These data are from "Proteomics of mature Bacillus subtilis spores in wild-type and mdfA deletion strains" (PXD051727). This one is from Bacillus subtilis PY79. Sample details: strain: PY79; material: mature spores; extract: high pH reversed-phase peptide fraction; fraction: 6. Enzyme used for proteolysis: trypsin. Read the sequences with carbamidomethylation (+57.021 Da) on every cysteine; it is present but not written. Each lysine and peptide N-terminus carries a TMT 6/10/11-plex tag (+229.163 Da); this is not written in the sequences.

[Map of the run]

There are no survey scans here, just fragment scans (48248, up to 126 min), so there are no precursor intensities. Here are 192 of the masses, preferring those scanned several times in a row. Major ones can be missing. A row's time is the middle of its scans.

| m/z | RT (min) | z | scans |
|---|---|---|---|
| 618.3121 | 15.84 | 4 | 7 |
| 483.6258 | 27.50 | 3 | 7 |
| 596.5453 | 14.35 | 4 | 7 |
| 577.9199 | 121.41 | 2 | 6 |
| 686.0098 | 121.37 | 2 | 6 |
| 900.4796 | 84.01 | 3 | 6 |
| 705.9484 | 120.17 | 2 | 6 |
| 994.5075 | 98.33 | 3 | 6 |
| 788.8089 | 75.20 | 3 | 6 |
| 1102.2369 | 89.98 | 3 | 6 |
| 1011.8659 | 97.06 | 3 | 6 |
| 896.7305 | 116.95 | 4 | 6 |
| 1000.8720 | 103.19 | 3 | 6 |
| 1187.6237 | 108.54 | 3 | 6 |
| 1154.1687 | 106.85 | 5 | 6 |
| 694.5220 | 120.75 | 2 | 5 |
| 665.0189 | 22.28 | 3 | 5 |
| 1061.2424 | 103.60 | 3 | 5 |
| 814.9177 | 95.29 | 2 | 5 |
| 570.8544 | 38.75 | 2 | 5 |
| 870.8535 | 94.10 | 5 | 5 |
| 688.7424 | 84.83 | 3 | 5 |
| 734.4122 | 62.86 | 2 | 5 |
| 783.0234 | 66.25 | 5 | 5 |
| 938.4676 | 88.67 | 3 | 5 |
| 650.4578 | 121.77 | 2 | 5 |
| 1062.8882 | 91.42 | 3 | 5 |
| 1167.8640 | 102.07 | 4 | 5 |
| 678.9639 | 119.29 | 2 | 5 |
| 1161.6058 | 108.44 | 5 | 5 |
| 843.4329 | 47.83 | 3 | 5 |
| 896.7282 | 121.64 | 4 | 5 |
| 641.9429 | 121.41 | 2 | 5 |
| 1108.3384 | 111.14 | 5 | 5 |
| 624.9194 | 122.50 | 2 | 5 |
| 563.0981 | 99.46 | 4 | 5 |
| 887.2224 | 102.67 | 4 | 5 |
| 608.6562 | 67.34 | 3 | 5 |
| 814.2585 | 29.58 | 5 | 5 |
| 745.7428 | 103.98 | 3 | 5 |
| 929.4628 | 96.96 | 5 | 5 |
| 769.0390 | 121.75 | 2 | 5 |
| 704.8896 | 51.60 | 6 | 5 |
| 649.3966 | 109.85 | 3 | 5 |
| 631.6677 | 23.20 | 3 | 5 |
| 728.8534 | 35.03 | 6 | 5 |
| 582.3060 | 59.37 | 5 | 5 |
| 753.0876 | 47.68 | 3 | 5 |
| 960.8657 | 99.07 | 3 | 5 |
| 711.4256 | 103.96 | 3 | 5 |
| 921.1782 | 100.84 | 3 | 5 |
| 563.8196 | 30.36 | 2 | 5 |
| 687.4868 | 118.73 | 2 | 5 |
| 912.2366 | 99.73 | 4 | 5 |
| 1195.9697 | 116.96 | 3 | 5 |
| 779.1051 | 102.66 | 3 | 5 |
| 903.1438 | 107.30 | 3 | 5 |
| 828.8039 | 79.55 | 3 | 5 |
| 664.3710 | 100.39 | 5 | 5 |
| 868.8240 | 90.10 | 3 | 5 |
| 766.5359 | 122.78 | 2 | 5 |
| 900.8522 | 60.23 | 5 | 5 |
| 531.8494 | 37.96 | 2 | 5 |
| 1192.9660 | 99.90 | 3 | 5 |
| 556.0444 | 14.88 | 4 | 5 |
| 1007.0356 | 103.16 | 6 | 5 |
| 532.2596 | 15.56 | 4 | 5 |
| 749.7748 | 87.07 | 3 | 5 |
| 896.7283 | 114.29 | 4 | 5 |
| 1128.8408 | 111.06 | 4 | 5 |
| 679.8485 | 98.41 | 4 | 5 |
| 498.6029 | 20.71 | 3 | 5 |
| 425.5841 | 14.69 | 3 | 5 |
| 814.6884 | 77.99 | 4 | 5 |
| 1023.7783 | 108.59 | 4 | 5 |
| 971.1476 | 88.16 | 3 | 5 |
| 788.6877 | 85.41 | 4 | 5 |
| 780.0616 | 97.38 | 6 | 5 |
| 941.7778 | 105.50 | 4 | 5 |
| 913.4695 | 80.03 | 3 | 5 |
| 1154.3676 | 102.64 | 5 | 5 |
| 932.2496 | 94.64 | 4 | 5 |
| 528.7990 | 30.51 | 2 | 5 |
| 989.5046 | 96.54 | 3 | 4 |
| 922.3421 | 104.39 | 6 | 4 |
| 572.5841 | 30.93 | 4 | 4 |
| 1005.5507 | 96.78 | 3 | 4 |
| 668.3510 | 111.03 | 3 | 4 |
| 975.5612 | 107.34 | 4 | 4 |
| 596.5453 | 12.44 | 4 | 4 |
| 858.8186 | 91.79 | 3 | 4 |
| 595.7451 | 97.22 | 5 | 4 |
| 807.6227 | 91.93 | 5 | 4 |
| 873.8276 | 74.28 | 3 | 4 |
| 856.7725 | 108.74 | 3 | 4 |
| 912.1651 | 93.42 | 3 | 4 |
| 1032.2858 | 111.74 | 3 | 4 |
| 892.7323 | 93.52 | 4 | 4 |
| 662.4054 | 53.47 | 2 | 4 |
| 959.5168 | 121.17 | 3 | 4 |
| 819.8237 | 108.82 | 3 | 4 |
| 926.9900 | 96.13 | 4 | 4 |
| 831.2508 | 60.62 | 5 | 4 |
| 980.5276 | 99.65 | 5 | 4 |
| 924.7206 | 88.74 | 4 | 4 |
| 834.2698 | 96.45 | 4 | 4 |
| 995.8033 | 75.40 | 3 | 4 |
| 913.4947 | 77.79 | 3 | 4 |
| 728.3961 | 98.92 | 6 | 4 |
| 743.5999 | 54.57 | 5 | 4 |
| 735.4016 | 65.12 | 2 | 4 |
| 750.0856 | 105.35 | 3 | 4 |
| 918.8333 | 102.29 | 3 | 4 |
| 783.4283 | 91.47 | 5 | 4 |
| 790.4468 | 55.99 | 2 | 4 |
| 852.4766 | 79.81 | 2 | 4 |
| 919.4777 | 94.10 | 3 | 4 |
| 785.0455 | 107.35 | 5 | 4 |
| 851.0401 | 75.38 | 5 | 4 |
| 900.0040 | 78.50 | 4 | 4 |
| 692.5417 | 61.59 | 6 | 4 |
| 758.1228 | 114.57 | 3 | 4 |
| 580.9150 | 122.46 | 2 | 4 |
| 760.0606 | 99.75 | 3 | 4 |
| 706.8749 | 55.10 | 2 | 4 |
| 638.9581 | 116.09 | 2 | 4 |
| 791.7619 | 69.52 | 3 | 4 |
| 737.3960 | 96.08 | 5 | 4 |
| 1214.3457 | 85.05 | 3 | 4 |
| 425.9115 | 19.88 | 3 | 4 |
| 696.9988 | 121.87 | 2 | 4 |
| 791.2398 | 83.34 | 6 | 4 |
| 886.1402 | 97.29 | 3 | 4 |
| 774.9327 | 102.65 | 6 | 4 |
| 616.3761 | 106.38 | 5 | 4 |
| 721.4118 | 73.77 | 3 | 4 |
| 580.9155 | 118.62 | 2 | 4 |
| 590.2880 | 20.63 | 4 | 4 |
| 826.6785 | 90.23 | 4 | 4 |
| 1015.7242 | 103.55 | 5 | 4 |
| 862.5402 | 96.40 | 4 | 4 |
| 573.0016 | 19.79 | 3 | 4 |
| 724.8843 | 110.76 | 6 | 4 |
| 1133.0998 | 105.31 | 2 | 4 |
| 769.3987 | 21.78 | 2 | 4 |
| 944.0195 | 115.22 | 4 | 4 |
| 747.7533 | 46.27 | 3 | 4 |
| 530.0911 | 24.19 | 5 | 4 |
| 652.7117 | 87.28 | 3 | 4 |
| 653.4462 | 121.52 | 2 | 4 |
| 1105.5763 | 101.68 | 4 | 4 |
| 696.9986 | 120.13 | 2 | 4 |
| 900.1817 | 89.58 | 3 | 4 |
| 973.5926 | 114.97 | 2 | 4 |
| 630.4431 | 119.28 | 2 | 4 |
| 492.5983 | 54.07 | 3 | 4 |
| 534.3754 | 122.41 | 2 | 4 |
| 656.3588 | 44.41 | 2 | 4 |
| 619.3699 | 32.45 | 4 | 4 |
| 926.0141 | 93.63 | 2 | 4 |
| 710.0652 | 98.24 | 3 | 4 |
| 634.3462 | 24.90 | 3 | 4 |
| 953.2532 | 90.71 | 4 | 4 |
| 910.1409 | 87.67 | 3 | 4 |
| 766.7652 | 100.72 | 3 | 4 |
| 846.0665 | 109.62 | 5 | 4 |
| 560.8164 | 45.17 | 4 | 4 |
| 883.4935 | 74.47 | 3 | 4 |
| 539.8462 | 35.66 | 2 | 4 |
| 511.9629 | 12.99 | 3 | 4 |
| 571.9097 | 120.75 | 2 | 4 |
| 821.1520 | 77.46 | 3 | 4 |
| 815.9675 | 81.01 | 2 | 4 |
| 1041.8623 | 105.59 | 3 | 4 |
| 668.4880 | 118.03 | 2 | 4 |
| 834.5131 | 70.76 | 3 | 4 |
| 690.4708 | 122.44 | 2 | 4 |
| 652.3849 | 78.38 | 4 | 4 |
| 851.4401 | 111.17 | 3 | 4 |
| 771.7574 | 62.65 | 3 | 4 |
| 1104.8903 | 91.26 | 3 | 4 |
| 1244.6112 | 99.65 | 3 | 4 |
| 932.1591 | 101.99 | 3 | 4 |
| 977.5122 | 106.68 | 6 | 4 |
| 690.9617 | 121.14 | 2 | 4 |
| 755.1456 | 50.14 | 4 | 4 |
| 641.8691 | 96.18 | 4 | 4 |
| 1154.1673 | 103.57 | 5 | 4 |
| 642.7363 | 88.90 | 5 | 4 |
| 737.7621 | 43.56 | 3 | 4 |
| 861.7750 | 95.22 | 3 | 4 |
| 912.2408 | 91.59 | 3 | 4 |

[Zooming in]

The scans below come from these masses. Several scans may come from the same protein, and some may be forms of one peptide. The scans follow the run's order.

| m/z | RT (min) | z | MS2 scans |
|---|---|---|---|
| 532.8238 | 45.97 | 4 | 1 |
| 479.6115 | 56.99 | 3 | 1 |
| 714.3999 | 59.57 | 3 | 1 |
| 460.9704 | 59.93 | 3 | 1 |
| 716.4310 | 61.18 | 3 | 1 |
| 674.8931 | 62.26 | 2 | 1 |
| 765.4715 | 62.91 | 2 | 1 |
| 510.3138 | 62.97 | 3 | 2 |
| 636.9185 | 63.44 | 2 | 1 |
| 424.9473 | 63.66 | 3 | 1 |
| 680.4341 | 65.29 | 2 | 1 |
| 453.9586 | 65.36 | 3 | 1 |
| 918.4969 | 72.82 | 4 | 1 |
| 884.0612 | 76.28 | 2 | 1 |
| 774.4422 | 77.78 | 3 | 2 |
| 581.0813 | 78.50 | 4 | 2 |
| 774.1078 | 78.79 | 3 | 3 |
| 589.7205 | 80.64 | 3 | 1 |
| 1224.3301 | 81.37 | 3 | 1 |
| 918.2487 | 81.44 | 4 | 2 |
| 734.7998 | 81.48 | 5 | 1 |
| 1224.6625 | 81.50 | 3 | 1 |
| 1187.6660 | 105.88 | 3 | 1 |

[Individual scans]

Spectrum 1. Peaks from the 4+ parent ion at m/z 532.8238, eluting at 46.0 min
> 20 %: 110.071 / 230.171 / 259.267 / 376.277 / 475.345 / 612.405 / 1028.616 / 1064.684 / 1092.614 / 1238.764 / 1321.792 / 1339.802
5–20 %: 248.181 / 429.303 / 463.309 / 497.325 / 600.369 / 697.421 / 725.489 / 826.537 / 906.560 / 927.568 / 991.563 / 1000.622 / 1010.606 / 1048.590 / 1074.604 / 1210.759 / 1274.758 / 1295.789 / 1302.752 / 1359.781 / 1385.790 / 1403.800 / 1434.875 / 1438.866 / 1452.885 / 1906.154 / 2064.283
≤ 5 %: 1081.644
Best match: M[+15.9949]KQETPITLHVK [near certain]
Source protein: Uncharacterized beta-barrel protein YwiB (ywiB, O07624)
Peak annotations:
- 110.071: H immonium
- 230.171: intact tag
- 376.277: y1+
- 475.345: y2+
- 612.405: y3+
- 725.489: y4+
- 826.537: y5+
- 927.568: b4-CH4SO+
- 991.563: b4+
- 1028.616: b5-CH4SO+
- 1074.604: b5-H2O+
- 1092.614: b5+
- 1274.758: a7+
- 1302.752: b7+
- 1339.802: b8-CH4SO+
- 1385.790: b8-H2O+
- 1403.800: b8+
- 1452.885: b9-CH4SO+

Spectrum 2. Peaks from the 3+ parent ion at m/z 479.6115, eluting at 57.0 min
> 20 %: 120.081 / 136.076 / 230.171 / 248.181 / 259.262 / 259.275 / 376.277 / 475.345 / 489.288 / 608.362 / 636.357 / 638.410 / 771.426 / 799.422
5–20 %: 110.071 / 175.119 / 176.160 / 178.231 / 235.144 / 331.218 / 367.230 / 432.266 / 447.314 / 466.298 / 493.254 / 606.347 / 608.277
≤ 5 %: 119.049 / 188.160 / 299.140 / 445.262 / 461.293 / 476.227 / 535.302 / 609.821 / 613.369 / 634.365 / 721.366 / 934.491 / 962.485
Best match: TTGFYYVK [near certain]
Source protein: Uncharacterized beta-barrel protein YwiB (ywiB, O07624)
Peak annotations:
- 120.081: F immonium
- 136.076: Y immonium
- 230.171: intact tag
- 331.218: b1+
- 376.277: y1+
- 432.266: b2+
- 461.293: a3+
- 475.345: y2+
- 489.288: b3+
- 608.362: a4+
- 636.357: b4+
- 638.410: y3+
- 771.426: a5+
- 799.422: b5+
- 934.491: a6+
- 962.485: b6+

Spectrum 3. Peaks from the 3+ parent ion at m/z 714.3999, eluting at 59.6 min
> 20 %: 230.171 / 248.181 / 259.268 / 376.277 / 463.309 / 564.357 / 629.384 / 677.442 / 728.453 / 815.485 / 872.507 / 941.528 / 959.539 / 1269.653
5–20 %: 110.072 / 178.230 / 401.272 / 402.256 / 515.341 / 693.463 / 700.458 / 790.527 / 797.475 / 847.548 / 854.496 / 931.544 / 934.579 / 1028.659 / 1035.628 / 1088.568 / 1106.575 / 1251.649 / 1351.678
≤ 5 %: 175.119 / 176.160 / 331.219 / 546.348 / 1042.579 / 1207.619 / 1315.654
Best match: TALNVSGSM[+15.9949]TSGLITSK [near certain]
Source protein: L-cystine uptake protein TcyP (tcyP, P54596)
Peak annotations:
- 230.171: intact tag
- 331.219: b1+
- 376.277: y1+
- 402.256: b2+
- 463.309: y2+
- 515.341: b3+
- 546.348: y3-H2O+
- 564.357: y3+
- 629.384: b4+
- 677.442: y4+
- 700.458: a5+
- 728.453: b5+
- 790.527: y5+
- 797.475: b6-H2O+
- 815.485: b6+
- 847.548: y6+
- 854.496: b7-H2O+
- 872.507: b7+
- 931.544: a8+
- 934.579: y7+
- 941.528: b8-H2O+
- 959.539: b8+
- 1035.628: y8+
- 1042.579: b9-CH4SO+
- 1088.568: b9-H2O+
- 1106.575: b9+
- 1207.619: b10+
- 1351.678: b12+

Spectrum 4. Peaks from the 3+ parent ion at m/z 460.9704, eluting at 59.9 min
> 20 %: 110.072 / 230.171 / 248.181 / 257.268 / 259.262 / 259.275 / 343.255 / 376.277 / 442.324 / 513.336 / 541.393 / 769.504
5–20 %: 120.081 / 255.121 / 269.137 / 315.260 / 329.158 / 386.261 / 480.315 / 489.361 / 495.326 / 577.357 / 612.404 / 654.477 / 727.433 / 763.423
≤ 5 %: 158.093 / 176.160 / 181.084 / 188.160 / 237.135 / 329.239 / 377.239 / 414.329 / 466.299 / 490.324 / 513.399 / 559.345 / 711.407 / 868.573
Best match: IVVIDVHK [near certain]
Source protein: Probable oxidoreductase YoaE (yoaE, C0SP82)
Peak annotations:
- 110.072: H immonium
- 230.171: intact tag
- 237.135: internal VH
- 315.260: a1+
- 343.255: b1+
- 376.277: y1+
- 414.329: a2+
- 442.324: b2+
- 495.326: y2-H2O+
- 513.336: y2+
- 513.399: a3+
- 541.393: b3+
- 612.404: y3+
- 654.477: b4+
- 727.433: y4+
- 769.504: b5+
- 868.573: b6+

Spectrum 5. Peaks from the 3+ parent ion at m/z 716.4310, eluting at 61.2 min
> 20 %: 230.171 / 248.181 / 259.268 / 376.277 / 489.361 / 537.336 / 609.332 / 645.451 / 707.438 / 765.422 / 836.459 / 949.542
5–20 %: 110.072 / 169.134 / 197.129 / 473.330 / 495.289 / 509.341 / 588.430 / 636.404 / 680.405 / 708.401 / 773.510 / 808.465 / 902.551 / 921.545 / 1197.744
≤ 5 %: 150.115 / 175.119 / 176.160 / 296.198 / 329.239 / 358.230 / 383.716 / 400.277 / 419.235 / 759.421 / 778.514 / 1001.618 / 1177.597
Best match: QHNVGAIPVVEQGVLK with an M+1 precursor [near certain]
Source protein: CBS domain-containing protein YhcV (yhcV, P54606)
Peak annotations:
- 110.072: H immonium
- 169.134: internal PV-CO
- 197.129: internal PV
- 230.171: intact tag
- 296.198: internal PVV
- 358.230: b1+
- 376.277: y1+
- 489.361: y2+
- 495.289: b2+
- 588.430: y3+
- 609.332: b3+
- 645.451: y4+
- 680.405: a4+
- 708.401: b4+
- 765.422: b5+
- 773.510: y5+
- 808.465: a6+
- 836.459: b6+
- 902.551: y6+
- 921.545: a7+
- 949.542: b7+
- 1001.618: y7+
- 1197.744: y9+

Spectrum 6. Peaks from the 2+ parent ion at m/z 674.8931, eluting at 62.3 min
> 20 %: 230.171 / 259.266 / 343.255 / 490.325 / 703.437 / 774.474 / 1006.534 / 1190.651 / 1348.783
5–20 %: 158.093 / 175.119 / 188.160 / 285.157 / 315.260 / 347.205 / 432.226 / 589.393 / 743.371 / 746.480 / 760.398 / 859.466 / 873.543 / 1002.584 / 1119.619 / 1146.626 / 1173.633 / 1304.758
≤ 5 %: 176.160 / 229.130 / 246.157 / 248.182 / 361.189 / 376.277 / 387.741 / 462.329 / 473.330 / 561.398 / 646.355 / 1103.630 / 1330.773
Best match: LFVNAVETAR [near certain]
Source protein: Uncharacterized protein YxbD (yxbD, P46328)
Peak annotations:
- 158.093: y1-NH3+
- 175.119: y1+
- 229.130: y2-NH3+
- 230.171: intact tag
- 246.157: y2+
- 285.157: internal VNA
- 315.260: a1+
- 343.255: b1+
- 347.205: y3+
- 361.189: internal FVN
- 432.226: internal FVNA
- 462.329: a2+
- 490.325: b2+
- 561.398: a3+
- 589.393: b3+
- 646.355: y6+
- 703.437: b4+
- 743.371: y7-NH3+
- 746.480: a5+
- 760.398: y7+
- 774.474: b5+
- 859.466: y8+
- 873.543: b6+
- 1002.584: b7+
- 1006.534: y9+
- 1103.630: b8+
- 1348.783: prec+

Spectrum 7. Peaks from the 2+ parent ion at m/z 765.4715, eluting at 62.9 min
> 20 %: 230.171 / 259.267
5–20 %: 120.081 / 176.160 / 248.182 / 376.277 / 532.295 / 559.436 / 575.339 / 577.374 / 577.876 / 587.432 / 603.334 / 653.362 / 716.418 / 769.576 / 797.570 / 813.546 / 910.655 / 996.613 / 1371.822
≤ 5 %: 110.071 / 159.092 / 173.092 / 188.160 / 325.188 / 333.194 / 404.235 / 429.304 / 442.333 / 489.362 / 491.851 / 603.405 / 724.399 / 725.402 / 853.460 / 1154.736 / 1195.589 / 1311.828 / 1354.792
Best match: SSAGALPLNIK with an M+1 precursor [very likely]
Source protein: L-cystine uptake protein TcyP (tcyP, P54596)
Peak annotations:
- 230.171: intact tag
- 376.277: y1+
- 404.235: b2+
- 489.362: y2+
- 532.295: b4+
- 575.339: a5+
- 603.334: b5+
- 603.405: y3+
- 716.418: b6+
- 813.546: y5+

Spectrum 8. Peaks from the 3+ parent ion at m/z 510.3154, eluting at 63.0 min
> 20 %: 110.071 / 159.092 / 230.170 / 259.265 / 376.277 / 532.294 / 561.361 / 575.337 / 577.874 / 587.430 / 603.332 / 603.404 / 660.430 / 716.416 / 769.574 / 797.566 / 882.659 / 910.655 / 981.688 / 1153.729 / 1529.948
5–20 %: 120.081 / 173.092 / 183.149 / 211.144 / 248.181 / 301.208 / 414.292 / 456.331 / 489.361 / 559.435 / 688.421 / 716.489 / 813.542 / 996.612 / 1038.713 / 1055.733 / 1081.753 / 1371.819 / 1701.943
Best match: SSAGALPLNIK [very likely]
Source protein: L-cystine uptake protein TcyP (tcyP, P54596)
Peak annotations:
- 230.170: intact tag
- 376.277: y1+
- 489.361: y2+
- 532.294: b4+
- 575.337: a5+
- 603.332: b5+
- 603.404: y3+
- 688.421: a6+
- 716.416: b6+
- 716.489: y4+
- 813.542: y5+

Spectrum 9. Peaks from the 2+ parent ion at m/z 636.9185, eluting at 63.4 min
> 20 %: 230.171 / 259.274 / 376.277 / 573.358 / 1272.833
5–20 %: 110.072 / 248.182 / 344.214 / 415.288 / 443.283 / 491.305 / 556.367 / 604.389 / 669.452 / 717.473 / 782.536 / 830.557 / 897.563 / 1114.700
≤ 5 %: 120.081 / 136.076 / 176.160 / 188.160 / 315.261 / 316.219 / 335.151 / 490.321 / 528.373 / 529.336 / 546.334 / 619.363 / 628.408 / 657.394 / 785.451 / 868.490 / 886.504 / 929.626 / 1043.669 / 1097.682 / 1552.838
Best match: NVLLIDK [near certain]
Source protein: Dihydrolipoyl dehydrogenase (acoL, O34324)
Peak annotations:
- 230.171: intact tag
- 316.219: a1+
- 344.214: b1+
- 376.277: y1+
- 415.288: a2+
- 443.283: b2+
- 491.305: y2+
- 528.373: a3+
- 556.367: b3+
- 604.389: y3+
- 628.408: prec-NH3++
- 669.452: b4+
- 717.473: y4+
- 782.536: b5+
- 830.557: y5+
- 897.563: b6+
- 929.626: y6+
- 1272.833: prec+

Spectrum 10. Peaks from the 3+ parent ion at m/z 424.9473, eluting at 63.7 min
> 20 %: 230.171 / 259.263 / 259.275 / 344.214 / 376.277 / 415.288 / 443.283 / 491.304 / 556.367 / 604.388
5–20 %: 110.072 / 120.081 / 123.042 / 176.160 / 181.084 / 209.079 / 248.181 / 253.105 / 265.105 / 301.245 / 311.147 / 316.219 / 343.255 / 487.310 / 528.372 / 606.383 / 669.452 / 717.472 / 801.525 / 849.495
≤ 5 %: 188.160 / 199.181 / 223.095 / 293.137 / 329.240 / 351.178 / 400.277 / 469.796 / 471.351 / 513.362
Same neutral mass as scan 9, in a different charge state and at about the same time. Recurring here: scan 9's b1+, b2+, b3+, b4+, y1+, y2+, y3+ and y4+.
Best match: NVLLIDK [near certain]
Source protein: Dihydrolipoyl dehydrogenase (acoL, O34324)
Peak annotations:
- 230.171: intact tag
- 316.219: a1+
- 344.214: b1+
- 376.277: y1+
- 415.288: a2+
- 443.283: b2+
- 491.304: y2+
- 528.372: a3+
- 556.367: b3+
- 604.388: y3+
- 669.452: b4+
- 717.472: y4+

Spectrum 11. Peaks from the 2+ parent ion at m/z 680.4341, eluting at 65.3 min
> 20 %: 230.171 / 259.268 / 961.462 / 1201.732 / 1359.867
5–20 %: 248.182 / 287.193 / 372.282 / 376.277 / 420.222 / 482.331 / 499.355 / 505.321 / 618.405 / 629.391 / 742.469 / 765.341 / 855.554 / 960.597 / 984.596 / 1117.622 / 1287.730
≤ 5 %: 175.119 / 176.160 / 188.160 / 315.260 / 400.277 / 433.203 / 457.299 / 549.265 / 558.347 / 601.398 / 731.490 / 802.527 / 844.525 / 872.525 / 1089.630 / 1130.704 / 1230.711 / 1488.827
Best match: GIGTALLEK [near certain]
Source protein: Uncharacterized protein YxbD (yxbD, P46328)
Peak annotations:
- 230.171: intact tag
- 287.193: b1+
- 372.282: a2+
- 376.277: y1+
- 400.277: b2+
- 457.299: b3+
- 505.321: y2+
- 558.347: b4+
- 618.405: y3+
- 629.391: b5+
- 731.490: y4+
- 742.469: b6+
- 802.527: y5+
- 855.554: b7+
- 960.597: y7+
- 984.596: b8+
- 1359.867: prec+
Likely interfering peptide: IRFPETSGIGIKPVSEEGTSR, charge 4, m/z 680.38; its peaks: y1+ 175.119, y4+ 420.222, b2+ 499.355, y5+ 549.265, y7+ 765.341, b5+ 872.525, y9+ 961.462, b8+ 1117.622, b9+ 1230.711, b10+ 1287.730, y12+ 1488.827

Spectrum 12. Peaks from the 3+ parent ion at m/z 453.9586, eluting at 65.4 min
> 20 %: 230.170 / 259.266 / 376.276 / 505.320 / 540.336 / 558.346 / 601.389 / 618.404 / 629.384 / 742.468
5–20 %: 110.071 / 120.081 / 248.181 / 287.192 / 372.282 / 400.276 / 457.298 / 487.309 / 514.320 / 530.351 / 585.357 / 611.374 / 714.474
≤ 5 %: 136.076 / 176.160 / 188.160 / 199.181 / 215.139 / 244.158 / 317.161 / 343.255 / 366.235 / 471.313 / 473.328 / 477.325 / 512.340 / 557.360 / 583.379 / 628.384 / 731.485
Same neutral mass as scan 11, in a different charge state and at about the same time. Shared peaks include scan 11's b3+, b4+, b5+, b6+, y1+, y2+, y3+ and y4+.
Best match: GIGTALLEK [near certain]
Source protein: Uncharacterized protein YxbD (yxbD, P46328)
Peak annotations:
- 230.170: intact tag
- 244.158: y2-H2O++
- 287.192: b1+
- 372.282: a2+
- 376.276: y1+
- 400.276: b2+
- 457.298: b3+
- 487.309: y2-H2O+
- 505.320: y2+
- 530.351: a4+
- 540.336: b4-H2O+
- 558.346: b4+
- 601.389: a5+
- 611.374: b5-H2O+
- 618.404: y3+
- 629.384: b5+
- 714.474: a6+
- 731.485: y4+
- 742.468: b6+

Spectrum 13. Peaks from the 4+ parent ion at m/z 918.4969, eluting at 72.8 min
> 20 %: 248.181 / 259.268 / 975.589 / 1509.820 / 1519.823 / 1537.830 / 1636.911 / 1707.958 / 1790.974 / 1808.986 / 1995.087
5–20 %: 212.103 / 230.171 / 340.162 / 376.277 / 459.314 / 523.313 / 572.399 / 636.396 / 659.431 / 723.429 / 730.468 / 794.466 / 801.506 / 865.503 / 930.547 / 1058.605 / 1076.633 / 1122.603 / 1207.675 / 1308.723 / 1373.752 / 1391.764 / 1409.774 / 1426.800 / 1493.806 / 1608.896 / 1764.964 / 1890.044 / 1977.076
Best match: SSVKDTMTTQVATVSPNQTIQEAASLM[+15.9949]K with an M+1 precursor [very likely]; else SSVKDTMTTQVATVSPN[+0.9840]QTIQEAASLM[+15.9949]K [long shot]
Deamidation and a 13C precursor both add about 1 Da.
Source protein: CBS domain-containing protein YhcV (yhcV, P54606)
Peak annotations, assuming the first:
- 212.103: internal PN
- 230.171: intact tag
- 340.162: internal PNQ
- 376.277: y1+
- 459.314: y2-CH4SO+
- 523.313: y2+
- 572.399: y3-CH4SO+
- 636.396: y3+
- 659.431: y4-CH4SO+
- 723.429: y4+
- 730.468: y5-CH4SO+
- 794.466: y5+
- 801.506: y6-CH4SO+
- 865.503: y6+
- 930.547: y7-CH4SO+
- 975.589: b5+
- 1058.605: y8-CH4SO+
- 1076.633: b6+
- 1122.603: y8+
- 1207.675: b7+
- 1308.723: b8+
- 1391.764: b9-H2O+
- 1409.774: b9+
- 1519.823: b10-H2O+
- 1537.830: b10+
- 1608.896: a11+
- 1636.911: b11+
- 1790.974: b13-H2O+
- 1808.986: b13+
- 1890.044: b14-H2O+
- 1977.076: b15-H2O+
- 1995.087: b15+

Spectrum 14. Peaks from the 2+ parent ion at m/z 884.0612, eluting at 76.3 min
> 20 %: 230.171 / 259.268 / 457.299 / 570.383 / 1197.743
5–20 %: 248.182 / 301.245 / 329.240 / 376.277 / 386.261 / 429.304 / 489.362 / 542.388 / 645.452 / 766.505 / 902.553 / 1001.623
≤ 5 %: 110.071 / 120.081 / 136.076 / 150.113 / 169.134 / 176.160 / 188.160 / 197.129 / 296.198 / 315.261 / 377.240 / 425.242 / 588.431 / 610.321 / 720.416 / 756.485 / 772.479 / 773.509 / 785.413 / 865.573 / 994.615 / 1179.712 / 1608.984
Best match: VGAIPVVEQGVLK [near certain]
Source protein: CBS domain-containing protein YhcV (yhcV, P54606)
Peak annotations:
- 169.134: internal PV-CO
- 197.129: internal PV
- 230.171: intact tag
- 296.198: internal PVV
- 301.245: a1+
- 329.240: b1+
- 376.277: y1+
- 386.261: b2+
- 425.242: internal PVVE
- 429.304: a3+
- 457.299: b3+
- 489.362: y2+
- 542.388: a4+
- 570.383: b4+
- 588.431: y3+
- 610.321: internal PVVEQG
- 645.452: y4+
- 756.485: y5-NH3+
- 766.505: b6+
- 773.509: y5+
- 865.573: b7+
- 902.553: y6+
- 994.615: b8+
- 1001.623: y7+
- 1197.743: y9+

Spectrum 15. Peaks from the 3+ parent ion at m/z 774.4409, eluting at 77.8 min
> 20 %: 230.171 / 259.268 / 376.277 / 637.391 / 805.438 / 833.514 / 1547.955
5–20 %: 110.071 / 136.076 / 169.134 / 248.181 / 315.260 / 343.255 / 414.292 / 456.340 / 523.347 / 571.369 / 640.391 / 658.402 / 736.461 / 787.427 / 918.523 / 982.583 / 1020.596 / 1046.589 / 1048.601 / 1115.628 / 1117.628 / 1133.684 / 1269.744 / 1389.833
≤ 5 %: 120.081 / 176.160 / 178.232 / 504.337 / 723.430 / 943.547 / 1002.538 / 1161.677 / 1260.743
Best match: LITTNDN[+0.9840]IHALAFYQK [long shot]; else LITTN[+0.9840]DNIHALAFYQK [long shot]
Too few site-determining ions to place the modification firmly.
Source protein: Uncharacterized protein YxbD (yxbD, P46328), if the peptide is right
Peak annotations, assuming the first:
- 110.071: H immonium
- 120.081: F immonium
- 136.076: Y immonium
- 230.171: intact tag
- 315.260: a1+
- 343.255: b1+
- 376.277: y1+
- 456.340: b2+
- 504.337: y2+
- 1002.538: b7+
- 1115.628: b8+

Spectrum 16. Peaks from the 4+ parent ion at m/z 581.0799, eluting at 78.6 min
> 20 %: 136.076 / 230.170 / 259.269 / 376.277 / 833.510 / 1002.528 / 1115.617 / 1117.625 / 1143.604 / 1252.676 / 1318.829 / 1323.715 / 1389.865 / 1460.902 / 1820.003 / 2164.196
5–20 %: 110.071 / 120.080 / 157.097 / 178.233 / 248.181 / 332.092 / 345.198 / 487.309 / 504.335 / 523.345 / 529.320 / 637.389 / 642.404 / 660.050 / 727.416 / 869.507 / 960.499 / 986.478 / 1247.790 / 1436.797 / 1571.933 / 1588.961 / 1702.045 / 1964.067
Best match: LITTNDN[+0.9840]IHALAFYQK [toss-up]; else LITTN[+0.9840]DNIHALAFYQK [long shot]
Too few site-determining ions to place the modification firmly.
Source protein: Uncharacterized protein YxbD (yxbD, P46328)
Peak annotations, assuming the first:
- 110.071: H immonium
- 120.080: F immonium
- 136.076: Y immonium
- 230.170: intact tag
- 376.277: y1+
- 487.309: y2-NH3+
- 504.335: y2+
- 1002.528: b7+
- 1115.617: b8+
- 1252.676: b9+
- 1323.715: b10+
- 1436.797: b11+

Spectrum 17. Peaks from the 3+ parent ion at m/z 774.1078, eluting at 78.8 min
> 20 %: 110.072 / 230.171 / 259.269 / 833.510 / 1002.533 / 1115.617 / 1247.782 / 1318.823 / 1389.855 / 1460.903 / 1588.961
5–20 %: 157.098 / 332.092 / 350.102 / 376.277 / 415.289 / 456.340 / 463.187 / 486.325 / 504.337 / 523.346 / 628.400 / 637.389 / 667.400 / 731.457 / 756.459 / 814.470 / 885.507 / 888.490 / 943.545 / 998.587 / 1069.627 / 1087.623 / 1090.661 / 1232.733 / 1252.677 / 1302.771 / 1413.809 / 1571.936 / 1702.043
Best match: LITTNDNIHALAFYQK [very likely]
Source protein: Uncharacterized protein YxbD (yxbD, P46328)
Peak annotations:
- 110.072: H immonium
- 230.171: intact tag
- 376.277: y1+
- 456.340: b2+
- 486.325: y2-H2O+
- 504.337: y2+
- 667.400: y3+
- 814.470: y4+
- 885.507: y5+
- 998.587: y6+
- 1069.627: y7+

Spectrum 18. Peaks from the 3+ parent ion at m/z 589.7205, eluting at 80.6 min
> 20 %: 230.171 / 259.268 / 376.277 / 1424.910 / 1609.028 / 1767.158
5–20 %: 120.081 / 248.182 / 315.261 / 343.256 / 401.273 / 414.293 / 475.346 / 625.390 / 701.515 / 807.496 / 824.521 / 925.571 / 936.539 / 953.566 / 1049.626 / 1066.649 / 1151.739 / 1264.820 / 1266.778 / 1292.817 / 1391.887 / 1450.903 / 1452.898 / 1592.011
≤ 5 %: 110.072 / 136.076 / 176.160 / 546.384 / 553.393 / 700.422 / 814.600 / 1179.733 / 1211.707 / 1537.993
Best match: IPIRDELLLVK [near certain]
Source protein: Uncharacterized protein YxbD (yxbD, P46328)
Peak annotations:
- 230.171: intact tag
- 315.261: a1+
- 343.256: b1+
- 376.277: y1+
- 475.346: y2+
- 553.393: b3+
- 701.515: y4+
- 807.496: b5-NH3+
- 814.600: y5+
- 824.521: b5+
- 925.571: a6+
- 936.539: b6-NH3+
- 953.566: b6+
- 1049.626: b7-NH3+
- 1066.649: b7+
- 1151.739: a8+
- 1179.733: b8+
- 1264.820: a9+
- 1292.817: b9+
- 1391.887: b10+
- 1424.910: y10+
- 1767.158: prec+

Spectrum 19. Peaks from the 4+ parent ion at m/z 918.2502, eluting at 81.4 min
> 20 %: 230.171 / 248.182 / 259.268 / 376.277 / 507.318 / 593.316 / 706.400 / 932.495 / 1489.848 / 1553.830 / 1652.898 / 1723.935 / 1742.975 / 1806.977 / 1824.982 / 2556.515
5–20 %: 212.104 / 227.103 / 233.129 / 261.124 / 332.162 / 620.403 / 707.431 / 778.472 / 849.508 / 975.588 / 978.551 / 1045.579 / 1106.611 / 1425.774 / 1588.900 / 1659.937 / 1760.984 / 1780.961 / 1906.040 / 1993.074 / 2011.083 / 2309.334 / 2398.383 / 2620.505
Best match: SSVKDTM[+15.9949]TTQVATVSPNQTIQEAASLMK [near certain]
Source protein: CBS domain-containing protein YhcV (yhcV, P54606)
Peak annotations:
- 212.104: internal PN
- 230.171: intact tag
- 376.277: y1+
- 507.318: y2+
- 620.403: y3+
- 707.431: y4+
- 778.472: y5+
- 849.508: y6+
- 975.588: b5+
- 978.551: y7+
- 1106.611: y8+
- 1425.774: b9+
- 1553.830: b10+
- 1588.900: b11-CH4SO+
- 1652.898: b11+
- 1659.937: b12-CH4SO+
- 1723.935: b12+
- 1760.984: b13-CH4SO+
- 1806.977: b13-H2O+
- 1824.982: b13+
- 1906.040: b14-H2O+
- 1993.074: b15-H2O+
- 2011.083: b15+

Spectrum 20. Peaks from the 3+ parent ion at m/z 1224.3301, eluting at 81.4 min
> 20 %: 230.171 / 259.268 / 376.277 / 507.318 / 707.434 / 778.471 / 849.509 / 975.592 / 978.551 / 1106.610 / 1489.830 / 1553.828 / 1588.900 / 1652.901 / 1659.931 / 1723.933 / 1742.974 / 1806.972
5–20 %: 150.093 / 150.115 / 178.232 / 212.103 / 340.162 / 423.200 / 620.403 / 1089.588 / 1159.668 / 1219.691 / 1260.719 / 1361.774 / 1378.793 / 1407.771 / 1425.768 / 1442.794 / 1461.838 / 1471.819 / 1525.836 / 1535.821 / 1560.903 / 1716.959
Best match: SSVKDTM[+15.9949]TTQVATVSPNQTIQEAASLMK with an M+1 precursor [very likely]
Source protein: CBS domain-containing protein YhcV (yhcV, P54606)
Peak annotations:
- 212.103: internal PN
- 230.171: intact tag
- 340.162: internal PNQ
- 376.277: y1+
- 507.318: y2+
- 620.403: y3+
- 707.434: y4+
- 778.471: y5+
- 849.509: y6+
- 975.592: b5+
- 978.551: y7+
- 1089.588: y8-NH3+
- 1106.610: y8+
- 1159.668: b7-CH4SO+
- 1219.691: y9+
- 1260.719: b8-CH4SO+
- 1361.774: b9-CH4SO+
- 1407.771: b9-H2O+
- 1425.768: b9+
- 1489.830: b10-CH4SO+
- 1525.836: a10+
- 1535.821: b10-H2O+
- 1553.828: b10+
- 1588.900: b11-CH4SO+
- 1652.901: b11+
- 1659.931: b12-CH4SO+
- 1723.933: b12+
- 1806.972: b13-H2O+

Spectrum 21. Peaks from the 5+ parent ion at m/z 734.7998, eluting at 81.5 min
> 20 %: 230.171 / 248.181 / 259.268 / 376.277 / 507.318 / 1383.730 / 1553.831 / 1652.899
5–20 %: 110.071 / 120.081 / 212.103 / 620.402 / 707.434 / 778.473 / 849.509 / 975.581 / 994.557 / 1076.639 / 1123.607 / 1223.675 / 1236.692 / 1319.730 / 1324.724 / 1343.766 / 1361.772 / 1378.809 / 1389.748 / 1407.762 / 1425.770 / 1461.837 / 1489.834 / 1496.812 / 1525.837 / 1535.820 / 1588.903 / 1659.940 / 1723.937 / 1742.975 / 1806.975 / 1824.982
The same neutral mass as scan 19, in a different charge state and at about the same time. Shared peaks include that scan's b12+, b13+, y1+, y2+, y3+, y4+, y5+ and y6+.
Best match: SSVKDTM[+15.9949]TTQVATVSPNQTIQEAASLMK [near certain]
Source protein: CBS domain-containing protein YhcV (yhcV, P54606)
Peak annotations:
- 212.103: internal PN
- 230.171: intact tag
- 376.277: y1+
- 507.318: y2+
- 620.402: y3+
- 707.434: y4+
- 778.473: y5+
- 849.509: y6+
- 1076.639: b6+
- 1223.675: b7+
- 1324.724: b8+
- 1361.772: b9-CH4SO+
- 1407.762: b9-H2O+
- 1425.770: b9+
- 1489.834: b10-CH4SO+
- 1525.837: a10+
- 1535.820: b10-H2O+
- 1553.831: b10+
- 1588.903: b11-CH4SO+
- 1652.899: b11+
- 1659.940: b12-CH4SO+
- 1723.937: b12+
- 1806.975: b13-H2O+
- 1824.982: b13+

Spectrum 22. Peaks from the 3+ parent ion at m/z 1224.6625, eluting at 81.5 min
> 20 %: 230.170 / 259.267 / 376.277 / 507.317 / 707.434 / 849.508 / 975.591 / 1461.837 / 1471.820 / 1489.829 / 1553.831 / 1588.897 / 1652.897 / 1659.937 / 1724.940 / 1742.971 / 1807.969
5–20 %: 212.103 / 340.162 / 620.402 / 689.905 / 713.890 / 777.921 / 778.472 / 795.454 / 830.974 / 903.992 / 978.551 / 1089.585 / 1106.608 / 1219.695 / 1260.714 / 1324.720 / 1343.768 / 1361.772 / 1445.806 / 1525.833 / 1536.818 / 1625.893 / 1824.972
Best match: SSVKDTM[+15.9949]TTQVATVSPNQTIQEAASLMK with an M+2 precursor [very likely]
Source protein: CBS domain-containing protein YhcV (yhcV, P54606)
Peak annotations:
- 212.103: internal PN
- 230.170: intact tag
- 340.162: internal PNQ
- 376.277: y1+
- 507.317: y2+
- 620.402: y3+
- 707.434: y4+
- 778.472: y5+
- 849.508: y6+
- 903.992: b13-H2O++
- 975.591: b5+
- 978.551: y7+
- 1089.585: y8-NH3+
- 1106.608: y8+
- 1219.695: y9+
- 1260.714: b8-CH4SO+
- 1324.720: b8+
- 1361.772: b9-CH4SO+
- 1489.829: b10-CH4SO+
- 1525.833: a10+
- 1553.831: b10+
- 1588.897: b11-CH4SO+
- 1652.897: b11+
- 1659.937: b12-CH4SO+
- 1807.969: b13-NH3+
- 1824.972: b13+

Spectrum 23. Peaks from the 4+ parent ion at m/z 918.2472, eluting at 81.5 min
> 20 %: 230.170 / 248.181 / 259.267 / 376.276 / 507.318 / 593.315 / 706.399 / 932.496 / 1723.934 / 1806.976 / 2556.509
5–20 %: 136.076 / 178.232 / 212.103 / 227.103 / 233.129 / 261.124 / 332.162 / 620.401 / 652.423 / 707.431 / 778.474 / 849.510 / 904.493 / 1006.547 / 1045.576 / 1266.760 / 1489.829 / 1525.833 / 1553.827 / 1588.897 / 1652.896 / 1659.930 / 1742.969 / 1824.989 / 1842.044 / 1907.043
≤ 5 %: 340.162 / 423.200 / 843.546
The same neutral mass as scan 21, in a different charge state and at about the same time. Shared peaks include that scan's b12+, b13+, y1+, y2+, y3+, y4+, y5+ and y6+.
Best match: SSVKDTM[+15.9949]TTQVATVSPNQTIQEAASLMK [very likely]
Source protein: CBS domain-containing protein YhcV (yhcV, P54606)
Peak annotations:
- 230.170: intact tag
- 340.162: internal PNQ
- 376.276: y1+
- 507.318: y2+
- 620.401: y3+
- 707.431: y4+
- 778.474: y5+
- 849.510: y6+
- 1489.829: b10-CH4SO+
- 1525.833: a10+
- 1553.827: b10+
- 1588.897: b11-CH4SO+
- 1652.896: b11+
- 1659.930: b12-CH4SO+
- 1723.934: b12+
- 1806.976: b13-H2O+
- 1824.989: b13+

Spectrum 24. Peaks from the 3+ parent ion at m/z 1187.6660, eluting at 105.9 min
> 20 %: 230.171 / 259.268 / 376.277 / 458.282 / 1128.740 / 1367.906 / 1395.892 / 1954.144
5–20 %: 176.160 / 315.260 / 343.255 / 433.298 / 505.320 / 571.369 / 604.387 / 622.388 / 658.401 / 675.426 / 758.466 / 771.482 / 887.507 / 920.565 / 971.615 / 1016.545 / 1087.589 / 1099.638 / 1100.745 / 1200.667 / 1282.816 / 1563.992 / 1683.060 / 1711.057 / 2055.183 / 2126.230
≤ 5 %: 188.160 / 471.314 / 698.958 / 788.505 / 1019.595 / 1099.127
Best match: not identified

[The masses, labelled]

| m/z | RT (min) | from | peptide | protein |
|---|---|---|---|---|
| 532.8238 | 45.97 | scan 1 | M[+15.9949]KQETPITLHVK | ywiB |
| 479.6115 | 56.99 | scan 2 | TTGFYYVK | ywiB |
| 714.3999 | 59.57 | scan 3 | TALNVSGSM[+15.9949]TSGLITSK | tcyP |
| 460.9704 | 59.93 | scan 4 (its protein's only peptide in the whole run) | IVVIDVHK | yoaE (rests on one peptide) |
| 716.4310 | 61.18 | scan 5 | QHNVGAIPVVEQGVLK with an M+1 precursor | yhcV |
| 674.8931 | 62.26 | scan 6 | LFVNAVETAR | yxbD |
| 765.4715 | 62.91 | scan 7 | SSAGALPLNIK with an M+1 precursor | tcyP |
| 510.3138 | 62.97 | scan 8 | SSAGALPLNIK | tcyP |
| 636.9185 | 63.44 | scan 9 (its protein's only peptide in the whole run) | NVLLIDK | acoL (rests on one peptide) |
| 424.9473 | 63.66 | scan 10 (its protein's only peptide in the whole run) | NVLLIDK | acoL (rests on one peptide) |
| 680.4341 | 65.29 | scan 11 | GIGTALLEK | yxbD |
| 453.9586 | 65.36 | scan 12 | GIGTALLEK | yxbD |
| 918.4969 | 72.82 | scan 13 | SSVKDTMTTQVATVSPNQTIQEAASLM[+15.9949]K with an M+1 precursor | yhcV |
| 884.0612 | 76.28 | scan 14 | VGAIPVVEQGVLK | yhcV |
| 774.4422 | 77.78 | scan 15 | LITTNDN[+0.9840]IHALAFYQK (only a guess) | yxbD, if the peptide is right |
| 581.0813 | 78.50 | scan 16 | LITTNDN[+0.9840]IHALAFYQK (site uncertain) | yxbD |
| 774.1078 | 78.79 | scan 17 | LITTNDNIHALAFYQK | yxbD |
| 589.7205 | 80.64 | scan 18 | IPIRDELLLVK | yxbD |
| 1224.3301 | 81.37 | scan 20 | SSVKDTM[+15.9949]TTQVATVSPNQTIQEAASLMK with an M+1 precursor | yhcV |
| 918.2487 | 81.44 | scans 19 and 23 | SSVKDTM[+15.9949]TTQVATVSPNQTIQEAASLMK | yhcV |
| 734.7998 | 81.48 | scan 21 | SSVKDTM[+15.9949]TTQVATVSPNQTIQEAASLMK | yhcV |
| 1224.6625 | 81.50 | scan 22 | SSVKDTM[+15.9949]TTQVATVSPNQTIQEAASLMK with an M+2 precursor | yhcV |
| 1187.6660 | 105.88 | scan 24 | unknown | - |

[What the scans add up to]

- Scans 1 and 2: 2 peptides of Uncharacterized beta-barrel protein YwiB (ywiB, O07624). These scans cover residues 1-12 and 28-35 of its 142 residues.
- Scans 3, 7 and 8: 2 peptides of L-cystine uptake protein TcyP (tcyP, P54596). These scans cover residues 308-318 and 425-441 of its 463 residues.
- Scans 5, 13, 14, 19, 20, 21, 22 and 23: 3 peptides of CBS domain-containing protein YhcV (yhcV, P54606). These scans cover residues 2-45 of its 140 residues.
- Scans 6, 11, 12, 16, 17 and 18: 4 peptides of Uncharacterized protein YxbD (yxbD, P46328). These scans cover residues 77-85, 100-115, 123-132 and 146-156 of its 159 residues. Scan 15 may belong here too.